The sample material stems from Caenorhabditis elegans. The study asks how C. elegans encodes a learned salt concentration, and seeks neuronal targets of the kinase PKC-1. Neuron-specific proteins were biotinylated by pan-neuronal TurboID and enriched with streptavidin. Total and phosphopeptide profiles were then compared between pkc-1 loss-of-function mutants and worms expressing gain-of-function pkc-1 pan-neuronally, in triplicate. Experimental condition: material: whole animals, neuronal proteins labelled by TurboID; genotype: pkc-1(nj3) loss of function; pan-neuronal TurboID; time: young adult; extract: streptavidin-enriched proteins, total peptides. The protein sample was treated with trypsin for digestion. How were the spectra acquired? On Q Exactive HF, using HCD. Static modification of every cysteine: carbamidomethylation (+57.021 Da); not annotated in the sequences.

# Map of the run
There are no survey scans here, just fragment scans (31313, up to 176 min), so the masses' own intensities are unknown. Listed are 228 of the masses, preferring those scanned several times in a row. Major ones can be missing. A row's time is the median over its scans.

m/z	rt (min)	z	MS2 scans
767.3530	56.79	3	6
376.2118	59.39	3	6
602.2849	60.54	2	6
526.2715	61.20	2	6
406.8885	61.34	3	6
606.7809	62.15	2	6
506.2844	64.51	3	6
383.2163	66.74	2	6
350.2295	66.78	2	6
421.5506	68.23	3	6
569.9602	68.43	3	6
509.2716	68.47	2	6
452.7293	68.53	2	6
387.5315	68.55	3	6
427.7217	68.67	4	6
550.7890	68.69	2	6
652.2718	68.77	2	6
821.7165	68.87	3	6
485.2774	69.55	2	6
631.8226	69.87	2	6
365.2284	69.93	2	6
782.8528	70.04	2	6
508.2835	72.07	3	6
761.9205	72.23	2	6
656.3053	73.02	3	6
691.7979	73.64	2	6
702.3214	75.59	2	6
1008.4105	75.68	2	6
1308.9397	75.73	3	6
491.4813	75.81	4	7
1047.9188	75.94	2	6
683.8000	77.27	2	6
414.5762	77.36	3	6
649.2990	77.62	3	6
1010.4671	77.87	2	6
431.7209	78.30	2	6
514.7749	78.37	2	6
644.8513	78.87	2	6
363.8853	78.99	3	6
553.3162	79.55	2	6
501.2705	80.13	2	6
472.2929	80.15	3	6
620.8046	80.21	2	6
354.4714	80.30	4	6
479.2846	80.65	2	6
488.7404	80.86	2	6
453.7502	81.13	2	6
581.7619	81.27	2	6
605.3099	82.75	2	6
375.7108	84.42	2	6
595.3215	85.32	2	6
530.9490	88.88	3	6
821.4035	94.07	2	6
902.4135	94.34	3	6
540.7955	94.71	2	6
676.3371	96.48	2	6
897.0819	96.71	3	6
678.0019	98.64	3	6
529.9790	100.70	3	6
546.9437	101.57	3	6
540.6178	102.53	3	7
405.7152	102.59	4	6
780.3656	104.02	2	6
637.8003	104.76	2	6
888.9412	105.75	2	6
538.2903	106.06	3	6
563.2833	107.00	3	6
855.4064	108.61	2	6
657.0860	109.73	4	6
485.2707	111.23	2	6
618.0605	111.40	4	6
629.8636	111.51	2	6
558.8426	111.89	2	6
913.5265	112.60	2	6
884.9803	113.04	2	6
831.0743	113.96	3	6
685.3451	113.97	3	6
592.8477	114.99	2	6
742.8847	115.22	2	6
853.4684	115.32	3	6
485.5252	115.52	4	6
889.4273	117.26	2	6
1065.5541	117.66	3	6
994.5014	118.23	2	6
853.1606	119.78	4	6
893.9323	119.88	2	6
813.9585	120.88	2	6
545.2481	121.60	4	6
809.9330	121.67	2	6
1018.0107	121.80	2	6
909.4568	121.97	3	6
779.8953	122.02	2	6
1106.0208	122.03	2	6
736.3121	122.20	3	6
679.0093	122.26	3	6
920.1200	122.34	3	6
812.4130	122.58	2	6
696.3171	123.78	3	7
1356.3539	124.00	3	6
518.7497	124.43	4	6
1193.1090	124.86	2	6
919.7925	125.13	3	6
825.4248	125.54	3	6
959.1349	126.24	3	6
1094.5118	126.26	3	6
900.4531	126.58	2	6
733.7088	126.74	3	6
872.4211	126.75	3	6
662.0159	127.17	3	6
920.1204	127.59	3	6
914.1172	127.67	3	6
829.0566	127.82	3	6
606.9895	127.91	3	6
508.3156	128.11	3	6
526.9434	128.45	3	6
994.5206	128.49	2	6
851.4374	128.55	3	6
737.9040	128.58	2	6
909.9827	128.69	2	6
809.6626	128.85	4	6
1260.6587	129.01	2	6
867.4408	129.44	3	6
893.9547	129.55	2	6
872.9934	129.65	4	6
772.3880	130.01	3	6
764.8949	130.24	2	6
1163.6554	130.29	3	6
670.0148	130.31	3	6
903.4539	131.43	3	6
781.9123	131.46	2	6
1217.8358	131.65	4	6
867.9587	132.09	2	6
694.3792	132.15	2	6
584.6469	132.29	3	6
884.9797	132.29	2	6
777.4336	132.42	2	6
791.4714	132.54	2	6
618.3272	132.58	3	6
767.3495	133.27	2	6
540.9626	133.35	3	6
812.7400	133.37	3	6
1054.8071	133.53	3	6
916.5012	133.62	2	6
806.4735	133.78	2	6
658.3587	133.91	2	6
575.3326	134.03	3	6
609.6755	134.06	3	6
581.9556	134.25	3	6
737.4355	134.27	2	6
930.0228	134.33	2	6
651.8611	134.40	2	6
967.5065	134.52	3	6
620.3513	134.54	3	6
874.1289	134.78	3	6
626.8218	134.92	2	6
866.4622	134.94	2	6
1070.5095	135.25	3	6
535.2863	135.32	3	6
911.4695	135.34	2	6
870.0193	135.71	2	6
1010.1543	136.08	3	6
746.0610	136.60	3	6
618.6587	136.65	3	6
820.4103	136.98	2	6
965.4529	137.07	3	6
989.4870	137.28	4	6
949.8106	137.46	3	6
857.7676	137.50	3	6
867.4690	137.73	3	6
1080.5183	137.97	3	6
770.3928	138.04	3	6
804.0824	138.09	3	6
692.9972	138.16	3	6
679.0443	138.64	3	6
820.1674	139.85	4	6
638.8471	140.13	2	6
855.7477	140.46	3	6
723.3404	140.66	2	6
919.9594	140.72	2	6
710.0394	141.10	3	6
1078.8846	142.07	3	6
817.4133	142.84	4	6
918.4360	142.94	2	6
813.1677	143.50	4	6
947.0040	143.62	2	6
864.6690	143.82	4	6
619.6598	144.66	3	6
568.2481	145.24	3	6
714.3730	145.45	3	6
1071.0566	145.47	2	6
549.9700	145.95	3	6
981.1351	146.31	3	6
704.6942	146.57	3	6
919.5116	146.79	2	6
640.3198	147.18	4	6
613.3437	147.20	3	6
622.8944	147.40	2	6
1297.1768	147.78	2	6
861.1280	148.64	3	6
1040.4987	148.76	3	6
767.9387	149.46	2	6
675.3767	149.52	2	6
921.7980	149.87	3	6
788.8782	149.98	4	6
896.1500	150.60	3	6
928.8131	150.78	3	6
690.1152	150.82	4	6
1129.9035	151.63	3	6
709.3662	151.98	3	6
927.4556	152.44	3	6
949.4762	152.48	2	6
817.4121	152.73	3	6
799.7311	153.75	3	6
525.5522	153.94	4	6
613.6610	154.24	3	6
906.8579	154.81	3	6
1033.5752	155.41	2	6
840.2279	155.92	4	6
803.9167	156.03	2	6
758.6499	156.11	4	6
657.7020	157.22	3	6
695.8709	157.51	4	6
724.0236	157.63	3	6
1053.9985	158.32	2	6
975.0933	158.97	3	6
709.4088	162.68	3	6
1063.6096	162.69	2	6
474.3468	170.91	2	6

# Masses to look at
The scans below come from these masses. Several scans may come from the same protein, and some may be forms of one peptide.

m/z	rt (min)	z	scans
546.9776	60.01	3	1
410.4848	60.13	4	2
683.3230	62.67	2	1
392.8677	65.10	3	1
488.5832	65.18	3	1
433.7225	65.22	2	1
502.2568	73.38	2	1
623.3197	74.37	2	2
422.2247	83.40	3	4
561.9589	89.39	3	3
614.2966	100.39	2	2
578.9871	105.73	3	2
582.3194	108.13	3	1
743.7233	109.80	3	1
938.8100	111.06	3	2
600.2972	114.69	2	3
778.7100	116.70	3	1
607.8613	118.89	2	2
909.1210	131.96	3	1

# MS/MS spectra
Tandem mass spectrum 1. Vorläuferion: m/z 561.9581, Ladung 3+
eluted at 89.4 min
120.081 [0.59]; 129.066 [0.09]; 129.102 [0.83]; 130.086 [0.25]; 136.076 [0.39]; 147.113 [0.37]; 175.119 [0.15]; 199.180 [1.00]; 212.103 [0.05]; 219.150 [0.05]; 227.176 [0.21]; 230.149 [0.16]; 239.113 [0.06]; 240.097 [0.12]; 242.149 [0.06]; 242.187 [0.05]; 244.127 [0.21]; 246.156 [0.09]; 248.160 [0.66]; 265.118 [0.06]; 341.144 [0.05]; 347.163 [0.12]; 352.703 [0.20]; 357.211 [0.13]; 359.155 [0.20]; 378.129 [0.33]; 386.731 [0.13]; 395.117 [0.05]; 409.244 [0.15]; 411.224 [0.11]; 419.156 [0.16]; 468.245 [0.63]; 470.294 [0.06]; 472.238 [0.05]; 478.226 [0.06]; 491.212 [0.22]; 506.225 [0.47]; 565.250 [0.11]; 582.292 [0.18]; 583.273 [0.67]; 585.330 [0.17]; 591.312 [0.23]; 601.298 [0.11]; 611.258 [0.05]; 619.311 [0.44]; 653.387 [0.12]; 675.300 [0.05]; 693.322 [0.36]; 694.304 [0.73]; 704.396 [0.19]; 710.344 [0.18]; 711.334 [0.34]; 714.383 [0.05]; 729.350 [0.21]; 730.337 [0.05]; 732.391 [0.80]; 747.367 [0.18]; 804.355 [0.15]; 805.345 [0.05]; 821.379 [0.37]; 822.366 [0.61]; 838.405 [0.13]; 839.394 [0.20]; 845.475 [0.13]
Peak annotations:
147.113 → y1
248.160 → y2
411.224 → y3
468.245 → y4
583.273 → y5
711.334 → y6
839.394 → y7
729.350 → y12^2+
227.176 → b2
470.294 → b4
585.330 → b5
732.391 → b6
845.475 → b7
129.102 → y1-18
130.086 → y1-17
230.149 → y2-18
693.322 → y6-18
694.304 → y6-17
347.163 → y6-18^2+
821.379 → y7-18
822.366 → y7-17
714.383 → b6-18
710.344 → b12-17^2+
199.180 → a2
704.396 → a6
242.149 → internal-LQ
242.187 → internal-IK
244.127 → internal-KD
265.118 → internal-YT
357.211 → internal-IKD
359.155 → internal-KDD
378.129 → internal-DDF
472.238 → internal-IKDD
491.212 → internal-DDFL
506.225 → internal-KDDF
120.081 → Imm-F
136.076 → Imm-Y
Leading candidate: IIKDDFLQQN(+0.98)GYTK (high)

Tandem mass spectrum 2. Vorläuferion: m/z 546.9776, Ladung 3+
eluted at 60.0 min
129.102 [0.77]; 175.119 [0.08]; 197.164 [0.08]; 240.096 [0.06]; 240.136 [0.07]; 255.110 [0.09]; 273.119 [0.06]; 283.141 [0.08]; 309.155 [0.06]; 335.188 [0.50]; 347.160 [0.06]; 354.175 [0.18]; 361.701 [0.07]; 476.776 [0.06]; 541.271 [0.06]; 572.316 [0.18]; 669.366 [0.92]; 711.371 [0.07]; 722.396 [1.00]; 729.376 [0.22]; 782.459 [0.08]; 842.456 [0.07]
Peak annotations:
572.316 → y5
669.366 → y6
335.188 → y6^2+
782.459 → y7
729.376 → b6
129.102 → y1-18
711.371 → b6-18
476.776 → b8-18^2+
Leading candidate: KIEQTEKLPGDRPK (fairly high)

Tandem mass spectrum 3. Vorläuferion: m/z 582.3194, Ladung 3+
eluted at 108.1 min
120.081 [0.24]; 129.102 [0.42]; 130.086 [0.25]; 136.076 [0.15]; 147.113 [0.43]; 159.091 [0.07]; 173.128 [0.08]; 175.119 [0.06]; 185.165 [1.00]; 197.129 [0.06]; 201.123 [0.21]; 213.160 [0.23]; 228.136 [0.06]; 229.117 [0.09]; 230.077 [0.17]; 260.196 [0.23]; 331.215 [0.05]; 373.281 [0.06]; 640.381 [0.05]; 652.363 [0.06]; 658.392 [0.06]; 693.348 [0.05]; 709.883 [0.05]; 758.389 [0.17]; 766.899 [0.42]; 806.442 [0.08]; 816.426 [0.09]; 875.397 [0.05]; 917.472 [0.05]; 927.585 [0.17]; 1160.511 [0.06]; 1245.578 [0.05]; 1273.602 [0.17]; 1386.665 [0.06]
Peak annotations:
147.113 → y1
260.196 → y2
373.281 → y3
658.392 → y6
927.585 → y8
652.363 → y11^2+
709.883 → y12^2+
766.899 → y13^2+
816.426 → y14^2+
213.160 → b2
129.102 → y1-18
130.086 → y1-17
758.389 → y13-17^2+
185.165 → a2
201.123 → internal-DL-28
229.117 → internal-DL
230.077 → internal-ND
120.081 → Imm-F
Leading candidate: IVNDNFDLRPGMIIK (high)

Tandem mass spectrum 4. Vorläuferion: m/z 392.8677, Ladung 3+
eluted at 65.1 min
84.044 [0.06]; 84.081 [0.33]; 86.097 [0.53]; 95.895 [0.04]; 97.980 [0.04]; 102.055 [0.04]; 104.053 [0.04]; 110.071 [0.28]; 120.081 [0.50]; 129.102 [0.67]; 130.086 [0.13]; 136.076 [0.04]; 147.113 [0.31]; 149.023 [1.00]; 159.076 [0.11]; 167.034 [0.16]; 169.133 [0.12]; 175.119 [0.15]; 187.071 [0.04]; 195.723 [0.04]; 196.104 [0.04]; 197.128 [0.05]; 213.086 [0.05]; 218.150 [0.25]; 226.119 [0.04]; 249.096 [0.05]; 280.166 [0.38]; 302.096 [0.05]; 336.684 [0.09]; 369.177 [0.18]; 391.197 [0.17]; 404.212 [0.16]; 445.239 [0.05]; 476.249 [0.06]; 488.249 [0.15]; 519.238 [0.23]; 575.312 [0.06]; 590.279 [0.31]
Peak annotations:
147.113 → y1
218.150 → y2
404.212 → y4
519.238 → y5
590.279 → y6
391.197 → b3
196.104 → b3^2+
488.249 → b4
129.102 → y1-18
130.086 → y1-17
302.096 → internal-DGE
84.044 → Imm-E-18
84.081 → Imm-K-17
102.055 → Imm-E
120.081 → Imm-F
Leading candidate: FKDPVADGEAK (high)

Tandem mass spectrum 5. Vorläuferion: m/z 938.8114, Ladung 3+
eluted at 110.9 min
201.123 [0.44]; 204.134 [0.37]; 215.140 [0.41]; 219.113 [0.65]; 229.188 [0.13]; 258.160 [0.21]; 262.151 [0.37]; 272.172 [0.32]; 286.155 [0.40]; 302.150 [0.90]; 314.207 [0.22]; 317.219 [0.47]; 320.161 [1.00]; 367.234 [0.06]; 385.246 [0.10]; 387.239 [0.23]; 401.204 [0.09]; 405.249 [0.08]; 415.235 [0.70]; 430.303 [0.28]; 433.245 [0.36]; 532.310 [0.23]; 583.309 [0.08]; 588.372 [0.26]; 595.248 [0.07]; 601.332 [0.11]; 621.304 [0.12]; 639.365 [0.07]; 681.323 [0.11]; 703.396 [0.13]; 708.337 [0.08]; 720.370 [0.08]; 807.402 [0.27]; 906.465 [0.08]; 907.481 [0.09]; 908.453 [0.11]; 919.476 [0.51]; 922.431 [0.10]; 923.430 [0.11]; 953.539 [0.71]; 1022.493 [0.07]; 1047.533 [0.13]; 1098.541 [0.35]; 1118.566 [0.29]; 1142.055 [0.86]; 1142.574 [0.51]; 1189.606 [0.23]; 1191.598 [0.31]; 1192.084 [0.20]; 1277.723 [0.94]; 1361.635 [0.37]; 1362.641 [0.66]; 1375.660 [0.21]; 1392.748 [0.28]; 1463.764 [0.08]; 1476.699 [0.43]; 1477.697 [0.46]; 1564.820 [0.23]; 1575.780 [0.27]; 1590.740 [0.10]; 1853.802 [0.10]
Peak annotations:
204.134 → y2
317.219 → y3
430.303 → y4
588.372 → y6
703.396 → y7
919.476 → y9
1047.533 → y10
1118.566 → y11
1189.606 → y12
1375.660 → y14
1476.699 → y15
1575.780 → y16
1098.541 → y22^2+
1142.055 → y23^2+
1191.598 → y24^2+
219.113 → b2
320.161 → b3
433.245 → b4
532.310 → b5
720.370 → b14^2+
401.204 → y8-17^2+
302.150 → b3-18
415.235 → b4-18
601.332 → b6-18
405.249 → a4
201.123 → internal-VT
215.140 → internal-TL
314.207 → internal-TLV
385.246 → internal-SAIL
1477.697 → y15 isotope
Leading candidate: AFTLVSPSEGHIVTGEAAQTDDSAILGK (high)

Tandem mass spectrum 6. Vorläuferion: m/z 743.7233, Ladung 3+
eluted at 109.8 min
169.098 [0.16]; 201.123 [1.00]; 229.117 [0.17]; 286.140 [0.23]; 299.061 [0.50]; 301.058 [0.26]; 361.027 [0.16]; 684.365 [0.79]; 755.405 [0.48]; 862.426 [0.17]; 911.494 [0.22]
Peak annotations:
684.365 → y7
755.405 → y8
911.494 → y10
229.117 → b2
286.140 → b3
862.426 → b8
201.123 → a2
169.098 → internal-AP
Leading candidate: DIGYLSNVNLGTAGVAPSAANPK (fairly high)

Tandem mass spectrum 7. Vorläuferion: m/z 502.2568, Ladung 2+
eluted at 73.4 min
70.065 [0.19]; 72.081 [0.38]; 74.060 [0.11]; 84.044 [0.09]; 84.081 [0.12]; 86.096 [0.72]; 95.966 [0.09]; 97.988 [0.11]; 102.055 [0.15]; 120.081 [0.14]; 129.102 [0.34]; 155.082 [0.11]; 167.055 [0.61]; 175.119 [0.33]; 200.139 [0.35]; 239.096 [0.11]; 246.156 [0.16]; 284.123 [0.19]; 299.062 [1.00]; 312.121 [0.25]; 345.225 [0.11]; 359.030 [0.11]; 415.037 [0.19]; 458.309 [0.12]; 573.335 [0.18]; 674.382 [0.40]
Peak annotations:
175.119 → y1
246.156 → y2
345.225 → y3
458.309 → y4
573.335 → y5
674.382 → y6
312.121 → b3-18
72.081 → Imm-V
74.060 → Imm-T
84.044 → Imm-E-18
86.096 → Imm-L/I
102.055 → Imm-E
Leading candidate: (+42.01)-GTETDIVAR (high)

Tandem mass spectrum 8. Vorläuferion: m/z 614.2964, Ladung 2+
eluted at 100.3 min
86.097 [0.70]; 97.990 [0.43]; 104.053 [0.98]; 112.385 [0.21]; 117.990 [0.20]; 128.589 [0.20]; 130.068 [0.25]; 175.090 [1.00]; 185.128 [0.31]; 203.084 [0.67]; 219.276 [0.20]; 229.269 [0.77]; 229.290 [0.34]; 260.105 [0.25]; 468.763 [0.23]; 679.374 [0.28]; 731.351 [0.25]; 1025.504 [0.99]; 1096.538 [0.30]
Peak annotations:
679.374 → y5
1025.504 → y9
1096.538 → y10
203.084 → b2
260.105 → b3
175.090 → a2
86.097 → Imm-L/I
104.053 → Imm-M
Leading candidate: MAGSAMYELVR (fairly high)

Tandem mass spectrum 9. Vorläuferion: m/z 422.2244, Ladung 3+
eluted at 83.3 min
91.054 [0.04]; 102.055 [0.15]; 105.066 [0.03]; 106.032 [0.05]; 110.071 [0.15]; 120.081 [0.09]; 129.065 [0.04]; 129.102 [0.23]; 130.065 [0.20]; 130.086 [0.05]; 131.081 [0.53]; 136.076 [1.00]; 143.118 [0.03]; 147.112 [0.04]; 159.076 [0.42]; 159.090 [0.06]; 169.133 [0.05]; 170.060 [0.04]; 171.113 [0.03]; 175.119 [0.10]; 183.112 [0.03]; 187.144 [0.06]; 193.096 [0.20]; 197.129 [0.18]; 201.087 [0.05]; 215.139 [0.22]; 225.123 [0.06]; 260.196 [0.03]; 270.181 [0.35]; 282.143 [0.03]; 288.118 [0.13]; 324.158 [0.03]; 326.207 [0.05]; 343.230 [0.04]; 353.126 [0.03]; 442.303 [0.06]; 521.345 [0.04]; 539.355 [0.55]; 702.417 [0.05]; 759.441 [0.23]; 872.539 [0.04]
Peak annotations: nothing assigned
Leading candidate: not identified

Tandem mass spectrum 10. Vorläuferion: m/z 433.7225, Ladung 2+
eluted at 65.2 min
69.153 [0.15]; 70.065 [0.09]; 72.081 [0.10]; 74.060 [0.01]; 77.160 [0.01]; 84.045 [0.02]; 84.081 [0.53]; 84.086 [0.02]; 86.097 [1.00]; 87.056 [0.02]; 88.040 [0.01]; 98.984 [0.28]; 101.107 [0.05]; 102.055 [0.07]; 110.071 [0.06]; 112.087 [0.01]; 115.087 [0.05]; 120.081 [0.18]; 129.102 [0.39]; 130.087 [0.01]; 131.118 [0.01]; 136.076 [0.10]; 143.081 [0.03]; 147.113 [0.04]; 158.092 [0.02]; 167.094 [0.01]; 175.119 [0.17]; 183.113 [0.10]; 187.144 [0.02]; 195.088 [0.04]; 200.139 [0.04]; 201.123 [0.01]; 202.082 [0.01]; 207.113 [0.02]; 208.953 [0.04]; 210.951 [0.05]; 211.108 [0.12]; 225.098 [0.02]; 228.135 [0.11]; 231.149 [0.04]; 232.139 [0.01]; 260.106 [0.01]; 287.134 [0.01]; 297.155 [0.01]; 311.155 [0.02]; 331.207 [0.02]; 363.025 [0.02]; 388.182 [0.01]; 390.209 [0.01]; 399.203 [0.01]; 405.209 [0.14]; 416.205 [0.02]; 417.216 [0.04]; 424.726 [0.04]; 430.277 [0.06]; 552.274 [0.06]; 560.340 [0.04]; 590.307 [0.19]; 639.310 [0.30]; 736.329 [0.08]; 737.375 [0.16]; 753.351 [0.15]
Peak annotations:
175.119 → y1
405.209 → y3
552.274 → y4
639.310 → y5
753.351 → y6
228.135 → b2
158.092 → y1-17
287.134 → y2-17
388.182 → y3-17
311.155 → y5-18^2+
736.329 → y6-17
211.108 → b2-17
297.155 → b3-18
200.139 → a2
202.082 → internal-NS
74.060 → Imm-T
84.045 → Imm-E-18
86.097 → Imm-L/I
87.056 → Imm-N
102.055 → Imm-E
112.087 → Imm-R-17
120.081 → Imm-F
Leading candidate: LNSFTER (high)

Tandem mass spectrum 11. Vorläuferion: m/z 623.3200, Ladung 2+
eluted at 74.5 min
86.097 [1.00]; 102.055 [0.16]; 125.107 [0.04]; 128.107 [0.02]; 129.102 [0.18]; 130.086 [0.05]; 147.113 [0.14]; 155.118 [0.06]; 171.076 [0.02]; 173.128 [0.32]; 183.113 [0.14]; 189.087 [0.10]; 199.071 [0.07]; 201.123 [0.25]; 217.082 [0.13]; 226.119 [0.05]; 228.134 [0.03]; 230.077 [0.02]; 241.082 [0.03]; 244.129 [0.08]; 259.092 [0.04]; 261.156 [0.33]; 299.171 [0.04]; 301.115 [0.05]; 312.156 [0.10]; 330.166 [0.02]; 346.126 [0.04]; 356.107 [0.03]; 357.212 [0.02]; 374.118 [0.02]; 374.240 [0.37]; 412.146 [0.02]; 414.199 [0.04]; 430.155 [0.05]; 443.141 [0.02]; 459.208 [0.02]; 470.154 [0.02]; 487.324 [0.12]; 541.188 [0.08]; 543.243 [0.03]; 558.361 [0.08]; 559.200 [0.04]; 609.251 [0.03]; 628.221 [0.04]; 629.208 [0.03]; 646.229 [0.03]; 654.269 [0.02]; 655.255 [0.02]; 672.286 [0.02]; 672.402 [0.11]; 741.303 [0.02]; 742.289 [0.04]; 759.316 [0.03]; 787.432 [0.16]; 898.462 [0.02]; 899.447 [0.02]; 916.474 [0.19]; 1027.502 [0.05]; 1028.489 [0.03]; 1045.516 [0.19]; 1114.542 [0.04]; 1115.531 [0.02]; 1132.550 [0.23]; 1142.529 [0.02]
Peak annotations:
147.113 → y1
261.156 → y2
374.240 → y3
487.324 → y4
558.361 → y5
672.402 → y6
787.432 → y7
916.474 → y8
1045.516 → y9
1132.550 → y10
201.123 → b2
330.166 → b3
459.208 → b4
759.316 → b7
129.102 → y1-18
130.086 → y1-17
244.129 → y2-17
357.212 → y3-17
898.462 → y8-18
899.447 → y8-17
1027.502 → y9-18
1028.489 → y9-17
1114.542 → y10-18
1115.531 → y10-17
183.113 → b2-18
312.156 → b3-18
741.303 → b7-18
742.289 → b7-17
173.128 → a2
189.087 → internal-SE-28
199.071 → internal-SE-18
217.082 → internal-SE
228.134 → internal-LN
230.077 → internal-DN
241.082 → internal-EE-18
259.092 → internal-EE
299.171 → internal-NAI
301.115 → internal-DNA
346.126 → internal-SEE
356.107 → internal-EED-18
374.118 → internal-EED
414.199 → internal-DNAI
430.155 → internal-EDNA
86.097 → Imm-L/I
102.055 → Imm-E
Leading candidate: LSEEDNAILNK (high)

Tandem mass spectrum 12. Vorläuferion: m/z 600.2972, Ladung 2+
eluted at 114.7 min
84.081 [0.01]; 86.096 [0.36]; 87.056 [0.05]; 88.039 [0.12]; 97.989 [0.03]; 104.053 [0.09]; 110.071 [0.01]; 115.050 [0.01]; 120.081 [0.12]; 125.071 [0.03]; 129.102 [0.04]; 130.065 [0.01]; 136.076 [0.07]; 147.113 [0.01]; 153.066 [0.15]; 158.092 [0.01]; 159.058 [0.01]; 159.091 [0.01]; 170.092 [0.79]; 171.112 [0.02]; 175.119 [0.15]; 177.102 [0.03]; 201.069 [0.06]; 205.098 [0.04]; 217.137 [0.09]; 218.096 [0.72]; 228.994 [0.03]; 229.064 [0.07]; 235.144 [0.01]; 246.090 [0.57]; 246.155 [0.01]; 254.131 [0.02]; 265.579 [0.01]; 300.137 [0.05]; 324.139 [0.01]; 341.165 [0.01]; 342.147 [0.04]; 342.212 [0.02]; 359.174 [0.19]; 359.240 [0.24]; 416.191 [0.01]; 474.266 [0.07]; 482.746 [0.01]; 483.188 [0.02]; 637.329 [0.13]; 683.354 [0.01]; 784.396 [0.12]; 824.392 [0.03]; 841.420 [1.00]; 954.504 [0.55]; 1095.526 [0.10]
Peak annotations:
175.119 → y1
246.155 → y2
359.240 → y3
474.266 → y4
637.329 → y5
784.396 → y6
841.420 → y7
954.504 → y8
246.090 → b2
359.174 → b3
416.191 → b4
158.092 → y1-17
342.212 → y3-17
824.392 → y7-17
229.064 → b2-17
341.165 → b3-18
342.147 → b3-17
87.056 → a1
218.096 → a2
171.112 → internal-IG
177.102 → internal-GF-28
205.098 → internal-GF
483.188 → internal-GFYD
86.096 → Imm-L/I
88.039 → Imm-D
104.053 → Imm-M
120.081 → Imm-F
136.076 → Imm-Y
Leading candidate: NMIGFYDLAR (high)

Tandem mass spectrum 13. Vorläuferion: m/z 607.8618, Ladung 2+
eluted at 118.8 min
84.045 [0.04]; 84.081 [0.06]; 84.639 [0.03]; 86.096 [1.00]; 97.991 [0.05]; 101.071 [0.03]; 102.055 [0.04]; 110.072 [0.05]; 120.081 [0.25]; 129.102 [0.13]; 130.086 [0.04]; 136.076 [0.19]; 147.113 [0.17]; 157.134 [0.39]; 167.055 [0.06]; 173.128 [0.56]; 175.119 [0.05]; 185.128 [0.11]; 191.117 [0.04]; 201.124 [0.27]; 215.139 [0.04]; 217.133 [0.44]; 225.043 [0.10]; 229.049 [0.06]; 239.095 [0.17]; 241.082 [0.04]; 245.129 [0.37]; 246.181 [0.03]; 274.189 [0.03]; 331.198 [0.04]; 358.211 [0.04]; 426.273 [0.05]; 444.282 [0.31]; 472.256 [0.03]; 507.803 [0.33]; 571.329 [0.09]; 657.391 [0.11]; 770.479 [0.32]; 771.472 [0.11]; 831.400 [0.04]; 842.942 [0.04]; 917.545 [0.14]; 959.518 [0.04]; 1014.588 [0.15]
Peak annotations:
147.113 → y1
246.181 → y2
444.282 → y4
657.391 → y6
770.479 → y7
917.545 → y8
1014.588 → y9
507.803 → y9^2+
201.124 → b2
129.102 → y1-18
130.086 → y1-17
426.273 → y4-18
173.128 → a2
217.133 → internal-PF-28
245.129 → internal-PF
358.211 → internal-LPF
472.256 → internal-PFLN
84.081 → Imm-K-17
86.096 → Imm-L/I
120.081 → Imm-F
Leading candidate: SLPFLNVPTVK (high)

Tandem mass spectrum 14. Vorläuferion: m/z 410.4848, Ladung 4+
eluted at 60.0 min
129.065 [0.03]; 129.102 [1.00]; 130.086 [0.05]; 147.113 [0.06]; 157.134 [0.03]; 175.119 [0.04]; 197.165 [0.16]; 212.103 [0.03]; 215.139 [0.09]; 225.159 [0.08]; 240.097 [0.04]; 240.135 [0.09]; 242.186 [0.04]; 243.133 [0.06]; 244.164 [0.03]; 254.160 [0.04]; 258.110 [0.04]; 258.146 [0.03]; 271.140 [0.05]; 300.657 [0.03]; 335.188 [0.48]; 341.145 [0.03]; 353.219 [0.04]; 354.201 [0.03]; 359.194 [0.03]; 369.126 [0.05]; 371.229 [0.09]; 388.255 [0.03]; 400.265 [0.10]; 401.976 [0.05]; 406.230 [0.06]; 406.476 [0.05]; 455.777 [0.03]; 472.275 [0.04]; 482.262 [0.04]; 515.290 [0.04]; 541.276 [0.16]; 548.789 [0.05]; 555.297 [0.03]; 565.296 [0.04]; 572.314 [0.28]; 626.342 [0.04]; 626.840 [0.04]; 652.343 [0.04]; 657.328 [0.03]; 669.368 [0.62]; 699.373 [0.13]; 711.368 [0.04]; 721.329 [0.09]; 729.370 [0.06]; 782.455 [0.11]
Same neutral mass as scan 2, in a different charge state and at about the same time. Shared peaks include scan 2's b6, y5, y6, y6^2+ and y7.
Peak annotations:
147.113 → y1
244.164 → y2
400.265 → y3
515.290 → y4
258.146 → y4^2+
572.314 → y5
669.368 → y6
335.188 → y6^2+
782.455 → y7
455.777 → y8^2+
699.373 → y12^2+
242.186 → b2
371.229 → b3
729.370 → b6
129.102 → y1-18
130.086 → y1-17
652.343 → y6-17
626.342 → y11-17^2+
225.159 → b2-17
353.219 → b3-18
354.201 → b3-17
482.262 → b4-17
711.368 → b6-18
406.230 → precursor-17^4+
215.139 → internal-IE-28
240.097 → internal-EQ-18
243.133 → internal-IE
254.160 → internal-RP
258.110 → internal-EQ
359.194 → internal-TEK
472.275 → internal-TEKL
626.840 → y11-17^2+ isotope
Leading candidate: KIEQTEKLPGDRPK (high)

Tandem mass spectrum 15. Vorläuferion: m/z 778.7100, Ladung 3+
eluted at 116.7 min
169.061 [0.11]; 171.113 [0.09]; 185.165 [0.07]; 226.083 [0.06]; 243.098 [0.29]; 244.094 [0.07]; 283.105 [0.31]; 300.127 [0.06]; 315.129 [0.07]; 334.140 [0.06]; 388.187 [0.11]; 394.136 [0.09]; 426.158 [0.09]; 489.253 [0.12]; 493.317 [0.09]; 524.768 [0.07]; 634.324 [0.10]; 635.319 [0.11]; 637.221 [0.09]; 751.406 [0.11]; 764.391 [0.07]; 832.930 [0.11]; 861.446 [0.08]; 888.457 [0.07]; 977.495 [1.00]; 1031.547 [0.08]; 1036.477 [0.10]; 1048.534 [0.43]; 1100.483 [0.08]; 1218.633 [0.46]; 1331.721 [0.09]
Peak annotations:
493.317 → y4
751.406 → y6
977.495 → y8
489.253 → y8^2+
1048.534 → y9
524.768 → y9^2+
1218.633 → y11
1331.721 → y12
832.930 → y15^2+
243.098 → b2
888.457 → y16-17^2+
171.113 → internal-LG
244.094 → internal-QD
315.129 → internal-QDA
334.140 → internal-DAF
Leading candidate: (+42.01)-AEGNQQDAFLGLAPEEEKFAK (fairly high)

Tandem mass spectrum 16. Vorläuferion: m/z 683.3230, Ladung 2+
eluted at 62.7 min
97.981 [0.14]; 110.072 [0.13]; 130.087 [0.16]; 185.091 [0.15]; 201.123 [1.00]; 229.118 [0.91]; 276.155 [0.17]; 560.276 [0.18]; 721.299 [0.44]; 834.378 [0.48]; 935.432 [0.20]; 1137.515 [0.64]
Peak annotations:
276.155 → y2
721.299 → y7
834.378 → y8
935.432 → y9
229.118 → b2
130.087 → y1-17
201.123 → a2
Leading candidate: VETTTIDASGDEK (fairly high)

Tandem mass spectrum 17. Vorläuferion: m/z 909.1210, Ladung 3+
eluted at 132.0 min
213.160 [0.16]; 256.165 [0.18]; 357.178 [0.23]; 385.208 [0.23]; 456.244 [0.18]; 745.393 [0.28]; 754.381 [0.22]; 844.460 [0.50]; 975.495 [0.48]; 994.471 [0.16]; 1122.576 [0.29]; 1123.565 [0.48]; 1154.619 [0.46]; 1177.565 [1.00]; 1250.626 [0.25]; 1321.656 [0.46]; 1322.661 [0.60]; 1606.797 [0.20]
Peak annotations: nothing assigned
Leading candidate: none found

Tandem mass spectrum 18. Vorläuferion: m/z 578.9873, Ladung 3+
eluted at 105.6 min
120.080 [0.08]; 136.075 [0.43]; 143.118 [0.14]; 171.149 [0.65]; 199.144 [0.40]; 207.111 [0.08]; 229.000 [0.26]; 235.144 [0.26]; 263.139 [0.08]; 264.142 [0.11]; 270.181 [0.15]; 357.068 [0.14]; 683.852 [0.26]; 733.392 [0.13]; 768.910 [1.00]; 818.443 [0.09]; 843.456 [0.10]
Peak annotations:
683.852 → y12^2+
733.392 → y13^2+
768.910 → y14^2+
818.443 → y15^2+
199.144 → b2
270.181 → b3
171.149 → a2
120.080 → Imm-F
Leading candidate: VVAVTAARPFAVCFAR (fairly high)

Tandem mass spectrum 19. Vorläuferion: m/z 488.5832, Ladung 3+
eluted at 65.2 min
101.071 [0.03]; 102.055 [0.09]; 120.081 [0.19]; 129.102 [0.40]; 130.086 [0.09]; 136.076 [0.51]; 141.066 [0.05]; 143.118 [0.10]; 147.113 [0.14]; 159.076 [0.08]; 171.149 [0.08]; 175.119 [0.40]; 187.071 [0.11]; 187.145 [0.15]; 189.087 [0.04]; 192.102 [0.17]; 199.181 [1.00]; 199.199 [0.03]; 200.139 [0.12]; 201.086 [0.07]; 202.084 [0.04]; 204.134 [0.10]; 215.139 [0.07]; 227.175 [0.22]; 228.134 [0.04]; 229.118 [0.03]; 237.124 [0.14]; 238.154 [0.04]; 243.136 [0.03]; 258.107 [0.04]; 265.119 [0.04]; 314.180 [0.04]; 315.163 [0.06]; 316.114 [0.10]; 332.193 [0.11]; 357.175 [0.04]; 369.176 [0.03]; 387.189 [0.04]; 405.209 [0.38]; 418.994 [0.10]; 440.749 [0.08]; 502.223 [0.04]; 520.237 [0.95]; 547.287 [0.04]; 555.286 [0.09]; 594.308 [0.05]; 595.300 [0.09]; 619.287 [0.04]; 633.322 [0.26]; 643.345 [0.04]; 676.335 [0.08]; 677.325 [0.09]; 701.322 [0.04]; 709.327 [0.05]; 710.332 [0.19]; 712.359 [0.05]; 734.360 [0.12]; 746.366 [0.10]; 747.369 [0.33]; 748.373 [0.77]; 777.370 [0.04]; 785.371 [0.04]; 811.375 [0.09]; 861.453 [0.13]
Peak annotations:
175.119 → y1
405.209 → y3
520.237 → y4
633.322 → y5
734.360 → y6
202.084 → b2
643.345 → b6
502.223 → y4-18
555.286 → b5-17
712.359 → b7-18
357.175 → b7-17^2+
102.055 → Imm-E
Leading candidate: NSKLEASTIDTER (high)

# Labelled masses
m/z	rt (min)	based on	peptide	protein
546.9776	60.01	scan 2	KIEQTEKLPGDRPK	cyn-5
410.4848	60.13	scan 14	KIEQTEKLPGDRPK	cyn-5
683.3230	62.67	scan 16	VETTTIDASGDEK	arrd-25
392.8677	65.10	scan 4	FKDPVADGEAK	vha-13
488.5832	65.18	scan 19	NSKLEASTIDTER	ucr-1
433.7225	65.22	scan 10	LNSFTER	ucr-1
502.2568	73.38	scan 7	(+42.01)-GTETDIVAR	arrd-25
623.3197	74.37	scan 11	LSEEDNAILNK	rps-8
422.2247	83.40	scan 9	unlabelled	-
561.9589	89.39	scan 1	IIKDDFLQQN(+0.98)GYTK	vha-13
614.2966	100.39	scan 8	MAGSAMYELVR	vha-13
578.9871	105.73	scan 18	VVAVTAARPFAVCFAR	mtch-1
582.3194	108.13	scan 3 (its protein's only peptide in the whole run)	IVNDNFDLRPGMIIK	sams-3 (or a close relative) (rests on one peptide)
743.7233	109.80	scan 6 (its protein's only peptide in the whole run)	DIGYLSNVNLGTAGVAPSAANPK	lam-2 (rests on one peptide)
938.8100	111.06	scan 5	AFTLVSPSEGHIVTGEAAQTDDSAILGK	arrd-25
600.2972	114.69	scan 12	NMIGFYDLAR	vha-13
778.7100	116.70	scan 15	(+42.01)-AEGNQQDAFLGLAPEEEKFAK	mtch-1
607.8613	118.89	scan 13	SLPFLNVPTVK	maph-1.1
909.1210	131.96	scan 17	unlabelled	-

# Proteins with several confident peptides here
- Scans 1, 4, 8 and 12: 4 peptides of V-type proton ATPase catalytic subunit A (vha-13, Q9XW92). These scans cover residues 23-33, 503-516, 532-541 and 575-585 of its 606 residues.
- Scans 5, 7 and 16: 3 peptides of Arrestin C-terminal-like domain-containing protein (arrd-25, Q17624). These scans cover residues 2-10, 146-173 and 462-474 of its 584 residues.
- Scans 10 and 19: 2 peptides of Cytochrome b-c1 complex subunit 1, mitochondrial (ucr-1, P98080). These scans cover residues 110-116 and 143-155 of its 471 residues.
- Scans 15 and 18: 2 peptides of Mitochondrial carrier (mtch-1, H2KYJ5). These scans cover residues 2-22 and 155-170 of its 342 residues.